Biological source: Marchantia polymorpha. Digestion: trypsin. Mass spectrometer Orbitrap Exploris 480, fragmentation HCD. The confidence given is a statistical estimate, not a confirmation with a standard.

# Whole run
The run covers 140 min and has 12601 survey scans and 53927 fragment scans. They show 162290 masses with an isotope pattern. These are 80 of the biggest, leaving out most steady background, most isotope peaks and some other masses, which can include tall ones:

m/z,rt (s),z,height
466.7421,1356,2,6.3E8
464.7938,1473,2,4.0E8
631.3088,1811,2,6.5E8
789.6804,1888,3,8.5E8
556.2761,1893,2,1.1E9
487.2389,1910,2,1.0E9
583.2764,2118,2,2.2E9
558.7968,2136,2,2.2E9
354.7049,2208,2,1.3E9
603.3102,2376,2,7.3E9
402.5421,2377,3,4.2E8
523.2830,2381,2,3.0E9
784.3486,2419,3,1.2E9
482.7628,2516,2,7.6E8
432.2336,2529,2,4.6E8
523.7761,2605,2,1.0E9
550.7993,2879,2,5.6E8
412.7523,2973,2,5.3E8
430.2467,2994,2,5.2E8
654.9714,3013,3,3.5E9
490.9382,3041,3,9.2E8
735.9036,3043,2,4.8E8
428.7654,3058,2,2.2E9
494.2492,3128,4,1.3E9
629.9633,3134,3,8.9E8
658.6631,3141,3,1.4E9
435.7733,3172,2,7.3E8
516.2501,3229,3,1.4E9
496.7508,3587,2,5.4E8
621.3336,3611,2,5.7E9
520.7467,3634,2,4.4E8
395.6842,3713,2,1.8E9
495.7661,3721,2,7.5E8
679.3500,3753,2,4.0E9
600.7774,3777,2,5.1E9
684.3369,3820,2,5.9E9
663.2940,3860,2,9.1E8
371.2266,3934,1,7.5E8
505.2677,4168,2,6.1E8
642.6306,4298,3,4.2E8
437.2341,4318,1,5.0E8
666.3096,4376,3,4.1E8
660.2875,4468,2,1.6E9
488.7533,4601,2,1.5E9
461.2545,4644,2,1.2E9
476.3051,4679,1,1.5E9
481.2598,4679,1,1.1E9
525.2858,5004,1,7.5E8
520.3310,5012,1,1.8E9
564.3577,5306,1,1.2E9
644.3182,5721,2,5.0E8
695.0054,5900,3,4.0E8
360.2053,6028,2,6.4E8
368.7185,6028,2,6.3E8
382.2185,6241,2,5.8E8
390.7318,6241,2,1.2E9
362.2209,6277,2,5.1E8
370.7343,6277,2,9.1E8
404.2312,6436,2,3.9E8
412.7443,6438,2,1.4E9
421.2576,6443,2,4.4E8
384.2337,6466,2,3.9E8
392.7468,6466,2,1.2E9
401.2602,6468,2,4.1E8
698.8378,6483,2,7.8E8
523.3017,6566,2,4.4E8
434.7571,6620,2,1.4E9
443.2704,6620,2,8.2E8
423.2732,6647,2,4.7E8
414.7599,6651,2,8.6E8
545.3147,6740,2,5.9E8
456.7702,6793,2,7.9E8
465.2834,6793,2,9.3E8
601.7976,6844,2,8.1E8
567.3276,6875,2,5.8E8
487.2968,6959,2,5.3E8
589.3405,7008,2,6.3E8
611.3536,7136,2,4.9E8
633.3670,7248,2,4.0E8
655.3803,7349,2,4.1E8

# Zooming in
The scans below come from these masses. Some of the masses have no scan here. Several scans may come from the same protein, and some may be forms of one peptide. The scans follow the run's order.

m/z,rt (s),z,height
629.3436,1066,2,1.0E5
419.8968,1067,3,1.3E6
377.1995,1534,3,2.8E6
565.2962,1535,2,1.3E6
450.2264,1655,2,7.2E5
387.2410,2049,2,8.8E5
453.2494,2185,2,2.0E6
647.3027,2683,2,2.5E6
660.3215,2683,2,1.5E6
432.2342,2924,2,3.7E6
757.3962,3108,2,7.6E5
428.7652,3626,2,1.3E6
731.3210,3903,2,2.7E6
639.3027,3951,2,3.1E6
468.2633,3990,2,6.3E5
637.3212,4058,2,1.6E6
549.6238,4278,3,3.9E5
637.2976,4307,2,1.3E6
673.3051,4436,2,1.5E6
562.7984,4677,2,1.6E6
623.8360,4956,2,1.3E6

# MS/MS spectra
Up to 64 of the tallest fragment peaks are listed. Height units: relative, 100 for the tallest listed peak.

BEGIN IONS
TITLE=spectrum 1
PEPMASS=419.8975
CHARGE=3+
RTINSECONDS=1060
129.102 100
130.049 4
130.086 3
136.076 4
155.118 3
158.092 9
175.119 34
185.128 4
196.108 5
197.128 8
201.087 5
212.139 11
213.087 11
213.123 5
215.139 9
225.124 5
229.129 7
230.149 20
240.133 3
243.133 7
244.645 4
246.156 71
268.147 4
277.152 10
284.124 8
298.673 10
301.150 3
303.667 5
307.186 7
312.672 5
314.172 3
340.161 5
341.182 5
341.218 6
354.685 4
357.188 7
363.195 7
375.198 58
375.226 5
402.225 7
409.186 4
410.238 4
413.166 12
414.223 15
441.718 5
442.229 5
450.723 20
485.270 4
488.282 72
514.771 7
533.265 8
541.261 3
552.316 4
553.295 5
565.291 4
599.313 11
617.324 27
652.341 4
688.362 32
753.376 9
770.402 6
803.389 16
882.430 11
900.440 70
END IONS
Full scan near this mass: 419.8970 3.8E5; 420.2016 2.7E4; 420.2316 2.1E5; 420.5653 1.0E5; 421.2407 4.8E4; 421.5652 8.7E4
Candidate sequences:
1. KTKPDAELEAR (confident, 99%)
Identified fragments: {"158.092": "y1-NH3", "175.119": "y1", "201.087": "internal AE", "212.139": "b2-H2O", "213.087": "internal PD", "213.123": "b2-NH3", "215.139": "internal EL-CO", "225.124": "internal EL-H2O", "229.129": "y2-NH3", "230.149": "b2", "243.133": "internal EL", "244.645": "y4++", "246.156": "y2", "277.152": "b5-NH3++", "284.124": "internal PDA", "312.672": "b6-NH3++", "314.172": "internal AEL", "341.182": "internal KPD", "341.218": "b3-NH3", "357.188": "y3-H2O", "375.198": "y3", "413.166": "internal PDAE", "414.223": "p-NH3+++", "441.718": "y8-H2O++", "442.229": "internal TKPD", "450.723": "y8++", "488.282": "y4", "514.771": "y9++", "552.316": "b5-H2O", "553.295": "b5-NH3", "565.291": "y10++", "599.313": "y5-H2O", "617.324": "y5", "688.362": "y6", "753.376": "b7-NH3", "770.402": "b7", "803.389": "y7", "882.430": "y8-H2O", "900.440": "y8"}

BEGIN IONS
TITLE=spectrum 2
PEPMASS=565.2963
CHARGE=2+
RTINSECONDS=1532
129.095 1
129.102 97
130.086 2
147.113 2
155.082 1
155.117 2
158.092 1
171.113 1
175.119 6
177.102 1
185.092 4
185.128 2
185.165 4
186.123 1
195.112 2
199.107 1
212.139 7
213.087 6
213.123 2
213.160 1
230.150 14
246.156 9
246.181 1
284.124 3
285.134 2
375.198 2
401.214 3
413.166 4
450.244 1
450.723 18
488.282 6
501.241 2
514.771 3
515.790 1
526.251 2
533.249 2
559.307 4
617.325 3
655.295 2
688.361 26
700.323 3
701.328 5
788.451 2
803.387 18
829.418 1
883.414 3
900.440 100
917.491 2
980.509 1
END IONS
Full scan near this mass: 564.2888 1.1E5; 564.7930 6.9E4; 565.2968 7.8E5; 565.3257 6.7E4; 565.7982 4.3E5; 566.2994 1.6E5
Compared with scan 1, this peptide measures about 128.09 Da lighter. Recurring here: that scan's y3, y4, y5, y6, y7, y8, y8++ and y9++.
Candidate sequences:
1. TKPDAELEAR (confident, 99%)
Identified fragments: {"158.092": "y1-NH3", "175.119": "y1", "185.092": "internal PD-CO", "212.139": "b2-H2O", "213.087": "internal PD", "213.123": "b2-NH3", "230.150": "b2", "246.156": "y2", "284.124": "internal PDA", "375.198": "y3", "413.166": "internal PDAE", "450.723": "y8++", "488.282": "y4", "514.771": "y9++", "526.251": "internal PDAEL", "617.325": "y5", "655.295": "internal PDAELE", "688.361": "y6", "803.387": "y7", "883.414": "y8-NH3", "900.440": "y8"}

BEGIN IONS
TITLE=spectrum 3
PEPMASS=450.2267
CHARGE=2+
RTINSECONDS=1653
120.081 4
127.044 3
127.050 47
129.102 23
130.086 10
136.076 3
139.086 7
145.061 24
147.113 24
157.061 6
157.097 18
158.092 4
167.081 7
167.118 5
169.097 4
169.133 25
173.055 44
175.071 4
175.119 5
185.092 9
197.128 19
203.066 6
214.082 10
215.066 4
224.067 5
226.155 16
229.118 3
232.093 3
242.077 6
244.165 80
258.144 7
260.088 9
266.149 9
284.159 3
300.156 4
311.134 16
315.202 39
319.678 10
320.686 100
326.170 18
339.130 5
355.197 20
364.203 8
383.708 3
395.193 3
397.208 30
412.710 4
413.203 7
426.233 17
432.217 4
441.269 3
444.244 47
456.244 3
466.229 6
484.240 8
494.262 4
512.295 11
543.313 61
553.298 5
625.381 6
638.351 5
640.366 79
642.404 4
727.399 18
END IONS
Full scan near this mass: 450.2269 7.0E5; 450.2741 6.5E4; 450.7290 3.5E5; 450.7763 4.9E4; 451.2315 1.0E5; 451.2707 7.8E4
Candidate sequences:
1. GDSPVEAPK (confident, 99%)
Identified fragments: {"129.102": "y1-H2O", "130.086": "y1-NH3", "145.061": "a2", "147.113": "y1", "157.097": "internal SP-CO", "167.081": "internal SP-H2O", "169.097": "internal AP", "169.133": "internal PV-CO", "173.055": "b2", "175.071": "internal DS-CO", "185.092": "internal SP", "197.128": "internal PV", "203.066": "internal DS", "226.155": "y2-H2O", "229.118": "internal VE", "232.093": "a3", "242.077": "b3-H2O", "244.165": "y2", "260.088": "b3", "266.149": "internal SPV-H2O", "284.159": "internal SPV", "300.156": "internal VEA", "315.202": "y3", "320.686": "y6++", "326.170": "internal PVE", "339.130": "b4-H2O", "355.197": "y7-H2O++", "364.203": "y7++", "397.208": "internal PVEA", "412.710": "y8-H2O++", "413.203": "y8-NH3++", "426.233": "y4-H2O", "444.244": "y4", "494.262": "internal PVEAP", "543.313": "y5", "640.366": "y6", "727.399": "y7"}

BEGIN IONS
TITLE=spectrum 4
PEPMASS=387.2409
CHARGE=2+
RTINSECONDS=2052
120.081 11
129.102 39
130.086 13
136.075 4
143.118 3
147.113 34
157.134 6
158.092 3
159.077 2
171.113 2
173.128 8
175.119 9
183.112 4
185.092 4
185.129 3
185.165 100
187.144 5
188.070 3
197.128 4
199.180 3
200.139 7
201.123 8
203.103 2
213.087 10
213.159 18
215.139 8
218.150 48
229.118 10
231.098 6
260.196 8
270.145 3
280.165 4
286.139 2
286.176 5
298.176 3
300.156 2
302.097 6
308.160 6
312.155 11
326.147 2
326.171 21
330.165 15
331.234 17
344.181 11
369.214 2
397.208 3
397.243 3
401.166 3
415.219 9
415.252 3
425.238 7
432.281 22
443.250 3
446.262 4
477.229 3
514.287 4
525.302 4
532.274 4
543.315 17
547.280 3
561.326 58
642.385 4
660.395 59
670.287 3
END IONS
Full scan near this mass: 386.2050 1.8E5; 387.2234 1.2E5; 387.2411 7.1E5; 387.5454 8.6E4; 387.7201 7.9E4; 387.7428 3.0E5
Candidate sequences:
1. IVETLAK (confident, 99%)
Identified fragments: {"129.102": "y1-H2O", "130.086": "y1-NH3", "147.113": "y1", "157.134": "internal LA-CO", "185.129": "internal LA", "185.165": "a2", "187.144": "internal TL-CO", "197.128": "internal TL-H2O", "200.139": "y2-H2O", "201.123": "y2-NH3", "203.103": "internal ET-CO", "213.087": "internal ET-H2O", "213.159": "b2", "215.139": "internal TL", "218.150": "y2", "229.118": "internal VE", "231.098": "internal ET", "286.176": "internal TLA", "312.155": "internal VET-H2O", "326.171": "internal ETL-H2O", "330.165": "internal VET", "331.234": "y3", "344.181": "internal ETL", "415.219": "internal ETLA", "415.252": "y4-NH3", "425.238": "b4-H2O", "432.281": "y4", "443.250": "b4", "543.315": "y5-H2O", "561.326": "y5", "642.385": "y6-H2O", "660.395": "y6"}

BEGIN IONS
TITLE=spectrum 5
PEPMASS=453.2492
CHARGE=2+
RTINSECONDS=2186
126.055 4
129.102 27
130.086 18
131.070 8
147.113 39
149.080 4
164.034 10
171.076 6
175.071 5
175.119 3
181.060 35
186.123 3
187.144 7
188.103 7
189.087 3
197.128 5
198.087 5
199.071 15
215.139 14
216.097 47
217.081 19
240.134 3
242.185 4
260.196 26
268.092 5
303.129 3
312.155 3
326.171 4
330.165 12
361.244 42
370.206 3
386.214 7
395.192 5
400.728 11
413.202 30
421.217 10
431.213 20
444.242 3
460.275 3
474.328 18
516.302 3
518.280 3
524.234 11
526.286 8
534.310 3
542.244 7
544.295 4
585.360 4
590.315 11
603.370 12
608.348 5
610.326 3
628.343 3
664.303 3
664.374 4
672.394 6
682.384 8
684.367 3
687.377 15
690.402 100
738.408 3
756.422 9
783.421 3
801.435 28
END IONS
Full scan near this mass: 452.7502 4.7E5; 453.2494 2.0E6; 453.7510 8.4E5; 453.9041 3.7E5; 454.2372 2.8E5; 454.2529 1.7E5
Candidate sequences:
1. SQSEITLK (confident, 99%)
Identified fragments: {"129.102": "y1-H2O", "130.086": "y1-NH3", "147.113": "y1", "187.144": "internal IT-CO", "188.103": "a2", "189.087": "internal SE-CO", "197.128": "internal IT-H2O", "198.087": "b2-H2O", "199.071": "b2-NH3", "215.139": "internal IT", "216.097": "b2", "217.081": "internal SE", "242.185": "y2-H2O", "260.196": "y2", "303.129": "b3", "312.155": "internal SEI-H2O", "330.165": "internal SEI", "361.244": "y3", "400.728": "y7-H2O++", "431.213": "internal SEIT", "444.242": "p-H2O++", "474.328": "y4", "585.360": "y5-H2O", "603.370": "y5", "672.394": "y6-H2O", "690.402": "y6", "801.435": "y7-NH3"}

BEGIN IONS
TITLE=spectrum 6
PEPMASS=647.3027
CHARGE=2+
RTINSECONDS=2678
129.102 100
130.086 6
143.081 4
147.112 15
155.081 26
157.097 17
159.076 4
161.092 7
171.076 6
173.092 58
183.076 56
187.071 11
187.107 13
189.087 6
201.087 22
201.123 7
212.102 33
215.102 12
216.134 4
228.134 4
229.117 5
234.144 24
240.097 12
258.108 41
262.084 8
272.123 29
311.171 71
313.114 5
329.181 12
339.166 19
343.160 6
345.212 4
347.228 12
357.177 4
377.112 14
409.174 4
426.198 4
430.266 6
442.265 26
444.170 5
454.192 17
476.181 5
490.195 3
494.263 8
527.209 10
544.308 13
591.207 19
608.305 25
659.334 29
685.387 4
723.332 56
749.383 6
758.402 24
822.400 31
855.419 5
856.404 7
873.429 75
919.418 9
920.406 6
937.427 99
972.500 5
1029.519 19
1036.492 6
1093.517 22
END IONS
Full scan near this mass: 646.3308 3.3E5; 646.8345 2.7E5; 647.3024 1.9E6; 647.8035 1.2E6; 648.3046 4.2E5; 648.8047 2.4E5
Candidate sequences:
1. EAGVDVDNM(ox)ISK (confident, 99%)
Identified fragments: {"129.102": "y1-H2O", "130.086": "y1-NH3", "147.112": "y1", "157.097": "internal GV", "173.092": "a2", "183.076": "b2-H2O", "187.107": "internal VD-CO", "201.087": "b2", "201.123": "internal IS", "215.102": "internal VD", "216.134": "y2-H2O", "228.134": "internal AGV", "234.144": "y2", "240.097": "b3-H2O", "258.108": "b3", "262.084": "internal NM(ox)", "272.123": "internal GVD", "329.181": "a4", "339.166": "b4-H2O", "343.160": "internal AGVD", "347.228": "y3", "357.177": "b4", "377.112": "internal DNM(ox)", "430.266": "y4-CH4SO", "444.170": "internal DVDN", "454.192": "b5-H2O", "476.181": "internal VDNM(ox)", "490.195": "internal DNM(ox)I", "494.263": "y4", "544.308": "y5-CH4SO", "608.305": "y5", "659.334": "y6-CH4SO", "723.332": "y6", "758.402": "y7-CH4SO", "822.400": "y7", "873.429": "y8-CH4SO", "919.418": "y8-H2O", "920.406": "y8-NH3", "937.427": "y8", "972.500": "y9-CH4SO", "1029.519": "y10-CH4SO", "1036.492": "y9", "1093.517": "y10"}

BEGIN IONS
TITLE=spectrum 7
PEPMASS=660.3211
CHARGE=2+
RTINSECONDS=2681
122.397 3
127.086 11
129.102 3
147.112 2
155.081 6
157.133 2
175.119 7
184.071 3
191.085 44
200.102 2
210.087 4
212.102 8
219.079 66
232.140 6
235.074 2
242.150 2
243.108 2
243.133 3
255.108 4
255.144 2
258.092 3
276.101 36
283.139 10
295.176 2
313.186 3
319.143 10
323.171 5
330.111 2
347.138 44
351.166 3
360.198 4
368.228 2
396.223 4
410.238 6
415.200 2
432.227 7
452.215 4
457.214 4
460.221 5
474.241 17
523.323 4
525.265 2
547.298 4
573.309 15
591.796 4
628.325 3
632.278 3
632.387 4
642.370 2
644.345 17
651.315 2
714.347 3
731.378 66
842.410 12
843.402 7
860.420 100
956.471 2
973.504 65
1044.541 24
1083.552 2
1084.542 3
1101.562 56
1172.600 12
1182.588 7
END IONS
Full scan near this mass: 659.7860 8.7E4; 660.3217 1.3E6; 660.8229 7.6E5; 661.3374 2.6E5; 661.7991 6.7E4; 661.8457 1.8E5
Candidate sequences:
1. M(ox)AGAIESAVNQGR (confident, 99%)
Identified fragments: {"155.081": "b2-CH4SO", "175.119": "y1", "191.085": "a2", "200.102": "internal AGA", "212.102": "b3-CH4SO", "219.079": "b2", "232.140": "y2", "242.150": "internal GAI", "243.108": "internal NQ", "243.133": "internal IE", "258.092": "b3-H2O", "276.101": "b3", "283.139": "b4-CH4SO", "313.186": "internal AGAI", "319.143": "a4", "347.138": "b4", "360.198": "y3", "396.223": "b5-CH4SO", "432.227": "a5", "457.214": "y4-NH3", "460.221": "b5", "474.241": "y4", "525.265": "b6-CH4SO", "573.309": "y5", "628.325": "p-CH4SO++", "644.345": "y6", "651.315": "p-H2O++", "714.347": "y7-NH3", "731.378": "y7", "842.410": "y8-H2O", "843.402": "y8-NH3", "860.420": "y8", "956.471": "y9-NH3", "973.504": "y9", "1044.541": "y10", "1083.552": "y11-H2O", "1084.542": "y11-NH3", "1101.562": "y11", "1172.600": "y12"}

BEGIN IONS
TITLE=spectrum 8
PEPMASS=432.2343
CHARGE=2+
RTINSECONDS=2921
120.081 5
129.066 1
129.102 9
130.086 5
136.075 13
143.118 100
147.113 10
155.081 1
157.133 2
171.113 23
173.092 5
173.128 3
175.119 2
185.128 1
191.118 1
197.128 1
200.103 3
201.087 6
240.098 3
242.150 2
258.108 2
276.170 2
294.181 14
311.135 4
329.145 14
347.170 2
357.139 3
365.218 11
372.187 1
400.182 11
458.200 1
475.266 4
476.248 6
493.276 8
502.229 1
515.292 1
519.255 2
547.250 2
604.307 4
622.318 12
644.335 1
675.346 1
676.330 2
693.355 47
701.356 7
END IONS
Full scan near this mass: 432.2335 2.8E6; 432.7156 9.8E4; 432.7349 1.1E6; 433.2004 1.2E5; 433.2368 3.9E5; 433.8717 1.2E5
Candidate sequences:
1. GLAEQAFK (confident, 99%)
Identified fragments: {"120.081": "immonium F", "129.102": "y1-H2O", "130.086": "y1-NH3", "143.118": "a2", "147.113": "y1", "157.133": "internal LA-CO", "171.113": "b2", "173.092": "internal AE-CO", "185.128": "internal LA", "200.103": "internal QA", "201.087": "internal AE", "240.098": "internal EQ-H2O", "242.150": "b3", "258.108": "internal EQ", "276.170": "y2-H2O", "294.181": "y2", "311.135": "internal AEQ-H2O", "329.145": "internal AEQ", "347.170": "internal QAF", "365.218": "y3", "400.182": "internal AEQA", "475.266": "y4-H2O", "476.248": "y4-NH3", "493.276": "y4", "604.307": "y5-H2O", "622.318": "y5", "675.346": "y6-H2O", "676.330": "y6-NH3", "693.355": "y6"}

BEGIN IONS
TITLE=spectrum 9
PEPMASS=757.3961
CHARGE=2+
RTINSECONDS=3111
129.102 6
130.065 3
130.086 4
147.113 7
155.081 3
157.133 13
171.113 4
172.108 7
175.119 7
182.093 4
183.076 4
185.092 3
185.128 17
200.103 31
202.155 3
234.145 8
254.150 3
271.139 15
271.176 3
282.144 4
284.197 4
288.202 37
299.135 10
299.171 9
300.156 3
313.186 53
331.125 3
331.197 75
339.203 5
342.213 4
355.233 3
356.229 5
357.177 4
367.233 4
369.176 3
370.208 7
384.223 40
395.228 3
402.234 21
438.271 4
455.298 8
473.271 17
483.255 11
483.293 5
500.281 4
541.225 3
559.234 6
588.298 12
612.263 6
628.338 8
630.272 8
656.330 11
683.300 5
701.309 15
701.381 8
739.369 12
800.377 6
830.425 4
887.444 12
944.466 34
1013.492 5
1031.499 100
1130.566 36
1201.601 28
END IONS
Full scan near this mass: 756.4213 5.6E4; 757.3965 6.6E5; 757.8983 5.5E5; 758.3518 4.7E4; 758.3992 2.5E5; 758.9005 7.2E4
Candidate sequences:
1. LAQAVSGGELDAAPSK (confident, 99%)
Identified fragments: {"129.102": "y1-H2O", "130.086": "y1-NH3", "147.113": "y1", "157.133": "a2", "171.113": "internal AV", "172.108": "internal AQ-CO", "185.092": "internal PS", "185.128": "b2", "200.103": "internal AQ", "234.145": "y2", "271.139": "internal AQA", "282.144": "internal GEL-H2O", "299.171": "internal QAV", "300.156": "internal GEL", "313.186": "b3", "331.125": "internal SGGE", "331.197": "y3", "356.229": "a4", "357.177": "internal GGEL", "370.208": "internal AQAV", "384.223": "b4", "402.234": "y4", "455.298": "a5", "473.271": "y5", "483.293": "b5", "588.298": "y6", "656.330": "y14-H2O++", "701.381": "y7", "830.425": "y8", "887.444": "y9", "944.466": "y10", "1013.492": "y11-H2O", "1031.499": "y11", "1130.566": "y12", "1201.601": "y13"}

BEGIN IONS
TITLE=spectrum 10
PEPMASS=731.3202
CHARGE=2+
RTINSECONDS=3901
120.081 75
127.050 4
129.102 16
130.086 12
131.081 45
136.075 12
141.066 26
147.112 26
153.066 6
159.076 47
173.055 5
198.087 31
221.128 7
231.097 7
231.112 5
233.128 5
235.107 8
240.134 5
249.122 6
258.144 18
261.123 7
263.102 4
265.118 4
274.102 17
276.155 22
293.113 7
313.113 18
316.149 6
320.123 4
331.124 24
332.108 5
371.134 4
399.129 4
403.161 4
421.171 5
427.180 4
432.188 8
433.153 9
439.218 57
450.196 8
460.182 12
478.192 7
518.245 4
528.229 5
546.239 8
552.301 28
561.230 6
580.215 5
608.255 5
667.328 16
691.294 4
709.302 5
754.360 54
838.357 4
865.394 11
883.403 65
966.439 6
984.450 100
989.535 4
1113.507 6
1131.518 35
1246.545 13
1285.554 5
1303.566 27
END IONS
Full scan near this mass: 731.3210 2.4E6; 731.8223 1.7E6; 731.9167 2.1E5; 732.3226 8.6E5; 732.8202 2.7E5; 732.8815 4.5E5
Candidate sequences:
1. GTGDFTESDIYEK (confident, 99%)
Identified fragments: {"120.081": "immonium F", "129.102": "y1-H2O", "130.086": "y1-NH3", "131.081": "a2", "136.075": "immonium Y", "141.066": "b2-H2O", "147.112": "y1", "159.076": "b2", "173.055": "internal GD", "198.087": "b3-H2O", "221.128": "internal FT-CO", "231.097": "internal TE", "231.112": "internal FT-H2O", "235.107": "internal DF-CO", "249.122": "internal FT", "258.144": "y2-H2O", "263.102": "internal DF", "265.118": "internal YE-CO", "274.102": "internal TGD", "276.155": "y2", "293.113": "internal YE", "313.113": "b4-H2O", "316.149": "internal SDI", "320.123": "internal GDF", "331.124": "b4", "332.108": "internal ESD", "421.171": "internal TGDF", "433.153": "internal TESD", "439.218": "y3", "450.196": "a5", "460.182": "b5-H2O", "478.192": "b5", "552.301": "y4", "561.230": "b6-H2O", "667.328": "y5", "754.360": "y6", "865.394": "y7-H2O", "883.403": "y7", "966.439": "y8-H2O", "984.450": "y8", "1113.507": "y9-H2O", "1131.518": "y9", "1246.545": "y10", "1285.554": "y11-H2O", "1303.566": "y11"}

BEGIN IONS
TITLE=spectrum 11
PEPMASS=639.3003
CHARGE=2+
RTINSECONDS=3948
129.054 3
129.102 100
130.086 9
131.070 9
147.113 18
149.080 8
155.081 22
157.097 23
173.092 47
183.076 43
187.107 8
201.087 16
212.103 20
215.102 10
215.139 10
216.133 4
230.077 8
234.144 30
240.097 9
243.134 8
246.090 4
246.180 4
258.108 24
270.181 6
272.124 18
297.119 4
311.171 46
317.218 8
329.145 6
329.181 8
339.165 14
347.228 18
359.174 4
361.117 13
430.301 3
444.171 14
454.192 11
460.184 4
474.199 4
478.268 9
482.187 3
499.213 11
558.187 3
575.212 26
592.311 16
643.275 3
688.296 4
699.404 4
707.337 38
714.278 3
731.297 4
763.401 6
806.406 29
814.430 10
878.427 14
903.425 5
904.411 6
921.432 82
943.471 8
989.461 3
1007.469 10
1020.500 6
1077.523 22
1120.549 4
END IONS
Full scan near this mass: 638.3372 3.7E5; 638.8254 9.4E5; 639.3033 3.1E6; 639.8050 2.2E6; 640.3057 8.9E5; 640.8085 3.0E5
Relative to scan 6, the neutral mass is about 16.00 Da lighter. Shared peaks include that scan's b2, b3, y1, y2 and y3. Shifted by that mass: scan 6's y4 to 478.268, y5 to 592.311, y6 to 707.337, y7 to 806.406, y8 to 921.432.
Candidate sequences:
1. EAGVDVDNMISK (probable, 90%)
Identified fragments: {"129.102": "y1-H2O", "130.086": "y1-NH3", "147.113": "y1", "173.092": "a2", "183.076": "b2-H2O", "187.107": "internal VD-CO", "201.087": "b2", "215.102": "internal VD", "216.133": "y2-H2O", "230.077": "internal DN", "234.144": "y2", "240.097": "b3-H2O", "246.090": "internal NM", "258.108": "b3", "272.124": "internal GVD", "329.145": "internal VDN", "339.165": "b4-H2O", "347.228": "y3", "359.174": "internal NMI", "361.117": "internal DNM", "444.171": "internal DVDN", "454.192": "b5-H2O", "460.184": "internal VDNM", "474.199": "internal DNMI", "478.268": "y4", "592.311": "y5", "707.337": "y6", "806.406": "y7", "903.425": "y8-H2O", "904.411": "y8-NH3", "921.432": "y8", "1020.500": "y9", "1077.523": "y10"}
Likely also present: GVLEDGM(ox)EIAVK [z=2] - b2 157.097, y2 246.180, b3 270.181, y3 317.218, y4 430.301, y7 763.401, y8 878.427, y9 1007.469, y10 1120.549

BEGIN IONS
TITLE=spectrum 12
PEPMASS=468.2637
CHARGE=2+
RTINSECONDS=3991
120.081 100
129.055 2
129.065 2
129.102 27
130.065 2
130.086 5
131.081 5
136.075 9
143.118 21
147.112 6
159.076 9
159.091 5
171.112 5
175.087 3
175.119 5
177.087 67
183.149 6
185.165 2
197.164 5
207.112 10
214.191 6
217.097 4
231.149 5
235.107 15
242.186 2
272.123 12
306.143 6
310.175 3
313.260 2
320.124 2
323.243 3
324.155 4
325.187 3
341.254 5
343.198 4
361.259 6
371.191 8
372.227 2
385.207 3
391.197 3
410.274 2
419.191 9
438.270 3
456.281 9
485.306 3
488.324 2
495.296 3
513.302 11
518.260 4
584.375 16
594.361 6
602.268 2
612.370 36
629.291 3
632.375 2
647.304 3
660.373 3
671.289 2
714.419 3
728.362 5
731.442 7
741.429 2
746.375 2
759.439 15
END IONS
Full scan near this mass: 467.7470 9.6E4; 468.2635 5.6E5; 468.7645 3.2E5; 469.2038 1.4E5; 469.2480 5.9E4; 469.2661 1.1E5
Candidate sequences:
1. KIVDGVFSA (confident, 99%)
Identified fragments: {"120.081": "immonium F", "159.076": "y2-H2O", "177.087": "y2", "207.112": "internal FS-CO", "214.191": "a2", "217.097": "internal FS-H2O", "235.107": "internal FS", "242.186": "b2", "272.123": "internal VDG", "306.143": "y3-H2O", "313.260": "a3", "323.243": "b3-H2O", "324.155": "y3", "341.254": "b3", "371.191": "internal VDGV", "385.207": "internal IVDG", "391.197": "internal GVFS", "419.191": "internal DGVF", "438.270": "b4-H2O", "456.281": "b4", "485.306": "a5", "495.296": "b5-H2O", "513.302": "b5", "584.375": "a6", "594.361": "b6-H2O", "612.370": "b6", "731.442": "a7", "741.429": "b7-H2O", "759.439": "b7"}

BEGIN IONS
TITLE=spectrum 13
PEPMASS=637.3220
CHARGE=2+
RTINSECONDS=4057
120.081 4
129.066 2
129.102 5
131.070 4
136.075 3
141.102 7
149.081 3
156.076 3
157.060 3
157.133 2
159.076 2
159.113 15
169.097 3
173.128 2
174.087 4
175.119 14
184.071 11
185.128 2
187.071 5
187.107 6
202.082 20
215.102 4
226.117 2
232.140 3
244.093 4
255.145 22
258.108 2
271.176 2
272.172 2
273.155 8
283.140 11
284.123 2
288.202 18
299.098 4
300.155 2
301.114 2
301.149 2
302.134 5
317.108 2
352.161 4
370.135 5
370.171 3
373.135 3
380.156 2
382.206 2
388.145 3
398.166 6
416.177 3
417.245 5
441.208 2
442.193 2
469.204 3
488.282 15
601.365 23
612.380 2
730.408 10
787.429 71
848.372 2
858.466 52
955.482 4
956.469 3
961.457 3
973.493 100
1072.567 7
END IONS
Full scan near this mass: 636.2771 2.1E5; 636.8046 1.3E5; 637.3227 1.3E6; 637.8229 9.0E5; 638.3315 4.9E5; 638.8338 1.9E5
Candidate sequences:
1. GGSVDAGEIAELR (confident, 99%)
Identified fragments: {"129.066": "internal AG", "157.133": "internal IA-CO", "159.076": "internal DA-CO", "159.113": "internal SV-CO", "169.097": "internal SV-H2O", "174.087": "a3", "175.119": "y1", "184.071": "b3-H2O", "185.128": "internal IA", "187.071": "internal DA", "187.107": "internal SV", "202.082": "b3", "215.102": "internal VD", "244.093": "internal DAG", "258.108": "internal AGE", "271.176": "y2-NH3", "273.155": "a4", "283.140": "b4-H2O", "284.123": "internal SVD-H2O", "288.202": "y2", "300.155": "internal GEI", "301.149": "b4", "302.134": "internal SVD", "373.135": "internal DAGE", "398.166": "b5-H2O", "416.177": "b5", "417.245": "y3", "469.204": "b6-H2O", "488.282": "y4", "601.365": "y5", "730.408": "y6", "787.429": "y7", "858.466": "y8", "955.482": "y9-H2O", "956.469": "y9-NH3", "973.493": "y9", "1072.567": "y10"}

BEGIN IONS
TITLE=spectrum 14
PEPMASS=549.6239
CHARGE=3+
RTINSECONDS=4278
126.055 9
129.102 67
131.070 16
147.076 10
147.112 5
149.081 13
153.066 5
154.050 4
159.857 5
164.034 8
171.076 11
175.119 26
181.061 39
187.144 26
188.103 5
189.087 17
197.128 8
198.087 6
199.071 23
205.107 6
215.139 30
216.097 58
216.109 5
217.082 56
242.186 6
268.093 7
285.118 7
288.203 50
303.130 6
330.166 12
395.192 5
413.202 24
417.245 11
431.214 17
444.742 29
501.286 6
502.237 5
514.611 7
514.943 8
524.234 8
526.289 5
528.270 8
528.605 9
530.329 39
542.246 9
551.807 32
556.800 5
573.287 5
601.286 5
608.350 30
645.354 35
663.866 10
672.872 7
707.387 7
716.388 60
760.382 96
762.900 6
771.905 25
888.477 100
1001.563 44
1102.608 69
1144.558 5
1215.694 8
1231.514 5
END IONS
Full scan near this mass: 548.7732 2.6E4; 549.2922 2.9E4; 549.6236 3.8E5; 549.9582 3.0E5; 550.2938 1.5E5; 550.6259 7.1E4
Against scan 5, this peptide measures about 741.37 Da heavier. Shared peaks include that scan's b2 and b3. Moved by the same mass: that scan's y1 to 888.477 (y7 here), y2 to 1001.563 (y8 here), y3 to 1102.608 (y9 here), y4 to 1215.694 (y10 here).
Candidate sequences:
1. SQSEITLKDDLELR (confident, 99%)
Identified fragments: {"175.119": "y1", "187.144": "internal IT-CO", "188.103": "a2", "189.087": "internal SE-CO", "197.128": "internal IT-H2O", "198.087": "b2-H2O", "199.071": "b2-NH3", "215.139": "internal IT", "216.097": "b2", "217.082": "internal SE", "242.186": "internal LK", "285.118": "b3-H2O", "288.203": "y2", "303.130": "b3", "330.166": "internal SEI", "417.245": "y3", "431.214": "internal SEIT", "444.742": "y7++", "501.286": "y8++", "530.329": "y4", "551.807": "y9++", "608.350": "y10++", "645.354": "y5", "663.866": "y11-H2O++", "672.872": "y11++", "707.387": "y12-H2O++", "716.388": "y12++", "760.382": "y6", "771.905": "y13-NH3++", "888.477": "y7", "1001.563": "y8", "1102.608": "y9", "1215.694": "y10"}

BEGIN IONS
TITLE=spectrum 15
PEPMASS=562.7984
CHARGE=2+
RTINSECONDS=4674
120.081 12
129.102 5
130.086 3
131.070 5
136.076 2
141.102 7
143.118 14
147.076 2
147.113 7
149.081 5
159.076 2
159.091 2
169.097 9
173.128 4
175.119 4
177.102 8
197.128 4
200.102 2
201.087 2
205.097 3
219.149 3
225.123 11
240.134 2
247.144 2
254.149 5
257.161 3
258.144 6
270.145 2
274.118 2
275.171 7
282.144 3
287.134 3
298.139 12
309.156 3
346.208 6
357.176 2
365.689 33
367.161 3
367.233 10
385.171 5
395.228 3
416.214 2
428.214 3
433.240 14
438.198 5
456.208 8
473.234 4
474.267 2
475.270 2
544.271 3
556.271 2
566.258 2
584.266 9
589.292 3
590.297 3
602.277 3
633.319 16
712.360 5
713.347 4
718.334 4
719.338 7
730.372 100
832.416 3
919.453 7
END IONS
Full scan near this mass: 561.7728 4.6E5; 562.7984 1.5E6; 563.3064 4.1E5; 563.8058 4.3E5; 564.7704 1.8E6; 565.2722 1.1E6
Candidate sequences:
1. (pyro)-QLGLPAESAQK (confident, 99%)
Identified fragments: {"129.102": "y1-H2O", "130.086": "y1-NH3", "141.102": "internal PA-CO", "147.113": "y1", "159.076": "internal SA", "169.097": "internal PA", "197.128": "a2", "200.102": "internal AQ", "201.087": "internal AE", "225.123": "b2", "254.149": "a3", "257.161": "y2-H2O", "258.144": "y2-NH3", "275.171": "y2", "282.144": "b3", "287.134": "internal SAQ", "298.139": "internal PAE", "346.208": "y3", "357.176": "y7-NH3++", "365.689": "y7++", "367.233": "a4", "385.171": "internal PAES", "395.228": "b4", "416.214": "y4-NH3", "433.240": "y4", "456.208": "internal PAESA", "474.267": "b5-H2O", "544.271": "y5-H2O", "584.266": "internal PAESAQ", "633.319": "y6", "712.360": "y7-H2O", "713.347": "y7-NH3", "730.372": "y7", "832.416": "b9-H2O"}

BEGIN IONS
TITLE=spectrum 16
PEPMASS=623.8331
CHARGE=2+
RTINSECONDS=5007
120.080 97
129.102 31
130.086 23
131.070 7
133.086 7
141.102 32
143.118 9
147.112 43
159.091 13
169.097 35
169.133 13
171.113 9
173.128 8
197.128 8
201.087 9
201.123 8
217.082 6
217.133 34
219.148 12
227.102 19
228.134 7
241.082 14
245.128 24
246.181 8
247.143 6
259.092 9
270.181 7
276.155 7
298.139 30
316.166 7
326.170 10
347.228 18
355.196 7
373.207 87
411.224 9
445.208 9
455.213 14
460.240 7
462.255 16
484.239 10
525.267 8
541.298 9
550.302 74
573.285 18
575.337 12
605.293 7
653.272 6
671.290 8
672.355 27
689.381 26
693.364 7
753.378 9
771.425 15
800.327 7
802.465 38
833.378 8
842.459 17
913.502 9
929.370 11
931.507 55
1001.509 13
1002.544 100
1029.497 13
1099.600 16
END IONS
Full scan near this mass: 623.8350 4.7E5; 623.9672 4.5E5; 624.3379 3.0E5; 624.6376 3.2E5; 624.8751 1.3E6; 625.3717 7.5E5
Candidate sequences:
1. FPAELNLDTVK (probable, 90%)
Identified fragments: {"120.080": "immonium F", "129.102": "y1-H2O", "130.086": "y1-NH3", "141.102": "internal PA-CO", "147.112": "y1", "169.097": "internal PA", "173.128": "internal TV-CO", "201.087": "internal AE", "201.123": "internal TV", "217.082": "internal DT", "217.133": "a2", "228.134": "internal LN", "245.128": "b2", "246.181": "y2", "298.139": "internal PAE", "316.166": "b3", "347.228": "y3", "411.224": "internal PAEL", "445.208": "b4", "462.255": "y4", "525.267": "internal PAELN", "541.298": "y10-H2O++", "550.302": "y10++", "575.337": "y5", "672.355": "y6-NH3", "689.381": "y6", "802.465": "y7", "913.502": "y8-H2O", "931.507": "y8", "1002.544": "y9", "1099.600": "y10"}
Likely also present: EEESPVEEVAVVAEPEK [z=3] - b2 259.092, y2 276.155, y3 373.207, y5 573.285, b6 671.290, y7 771.425, b7 800.327, y8 842.459, b8 929.370

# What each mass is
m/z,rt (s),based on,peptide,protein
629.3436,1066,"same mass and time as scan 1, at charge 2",KTKPDAELEAR,Uncharacterized protein (A0A176VYW6)
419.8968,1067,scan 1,KTKPDAELEAR,Uncharacterized protein (A0A176VYW6)
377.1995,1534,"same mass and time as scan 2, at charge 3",TKPDAELEAR,Uncharacterized protein (A0A176VYW6)
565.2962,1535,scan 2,TKPDAELEAR,Uncharacterized protein (A0A176VYW6)
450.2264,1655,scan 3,GDSPVEAPK,Uncharacterized protein (A0A176VYW6)
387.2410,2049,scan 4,IVETLAK,Uncharacterized protein (A0A176VYW6)
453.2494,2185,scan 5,SQSEITLK,Uncharacterized protein (A0A176VYW6)
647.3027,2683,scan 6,EAGVDVDNM(ox)ISK,Uncharacterized protein (A0A176VYW6)
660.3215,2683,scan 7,M(ox)AGAIESAVNQGR,Uncharacterized protein (A0A176VYW6)
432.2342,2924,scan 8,GLAEQAFK,Uncharacterized protein (A0A176VYW6)
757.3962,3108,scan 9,LAQAVSGGELDAAPSK,Uncharacterized protein (A0A176VYW6)
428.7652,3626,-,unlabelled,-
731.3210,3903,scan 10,GTGDFTESDIYEK,Uncharacterized protein (A0A176VYW6)
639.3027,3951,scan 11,EAGVDVDNMISK,Uncharacterized protein (A0A176VYW6)
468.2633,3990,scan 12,KIVDGVFSA,Uncharacterized protein (A0A176VYW6)
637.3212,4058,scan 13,GGSVDAGEIAELR,Uncharacterized protein (A0A176VYW6)
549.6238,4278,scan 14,SQSEITLKDDLELR,Uncharacterized protein (A0A176VYW6)
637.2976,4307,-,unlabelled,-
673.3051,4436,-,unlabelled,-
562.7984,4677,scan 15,(pyro)-QLGLPAESAQK,Uncharacterized protein (A0A176VYW6)
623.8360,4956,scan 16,FPAELNLDTVK,Uncharacterized protein (A0A176VYW6)

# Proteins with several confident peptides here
- Scans 1, 2, 3, 4, 5, 6, 7, 8, 9, 10, 11, 12, 13, 14, 15 and 16: 15 peptides of Uncharacterized protein (AXG93_1712s1150, A0A176VYW6). These scans cover residues 322-334, 486-501, 663-671, 693-703, 708-721, 780-787, 813-823, 833-845, 856-867, 876-908 and 912-918 of its 1023 residues.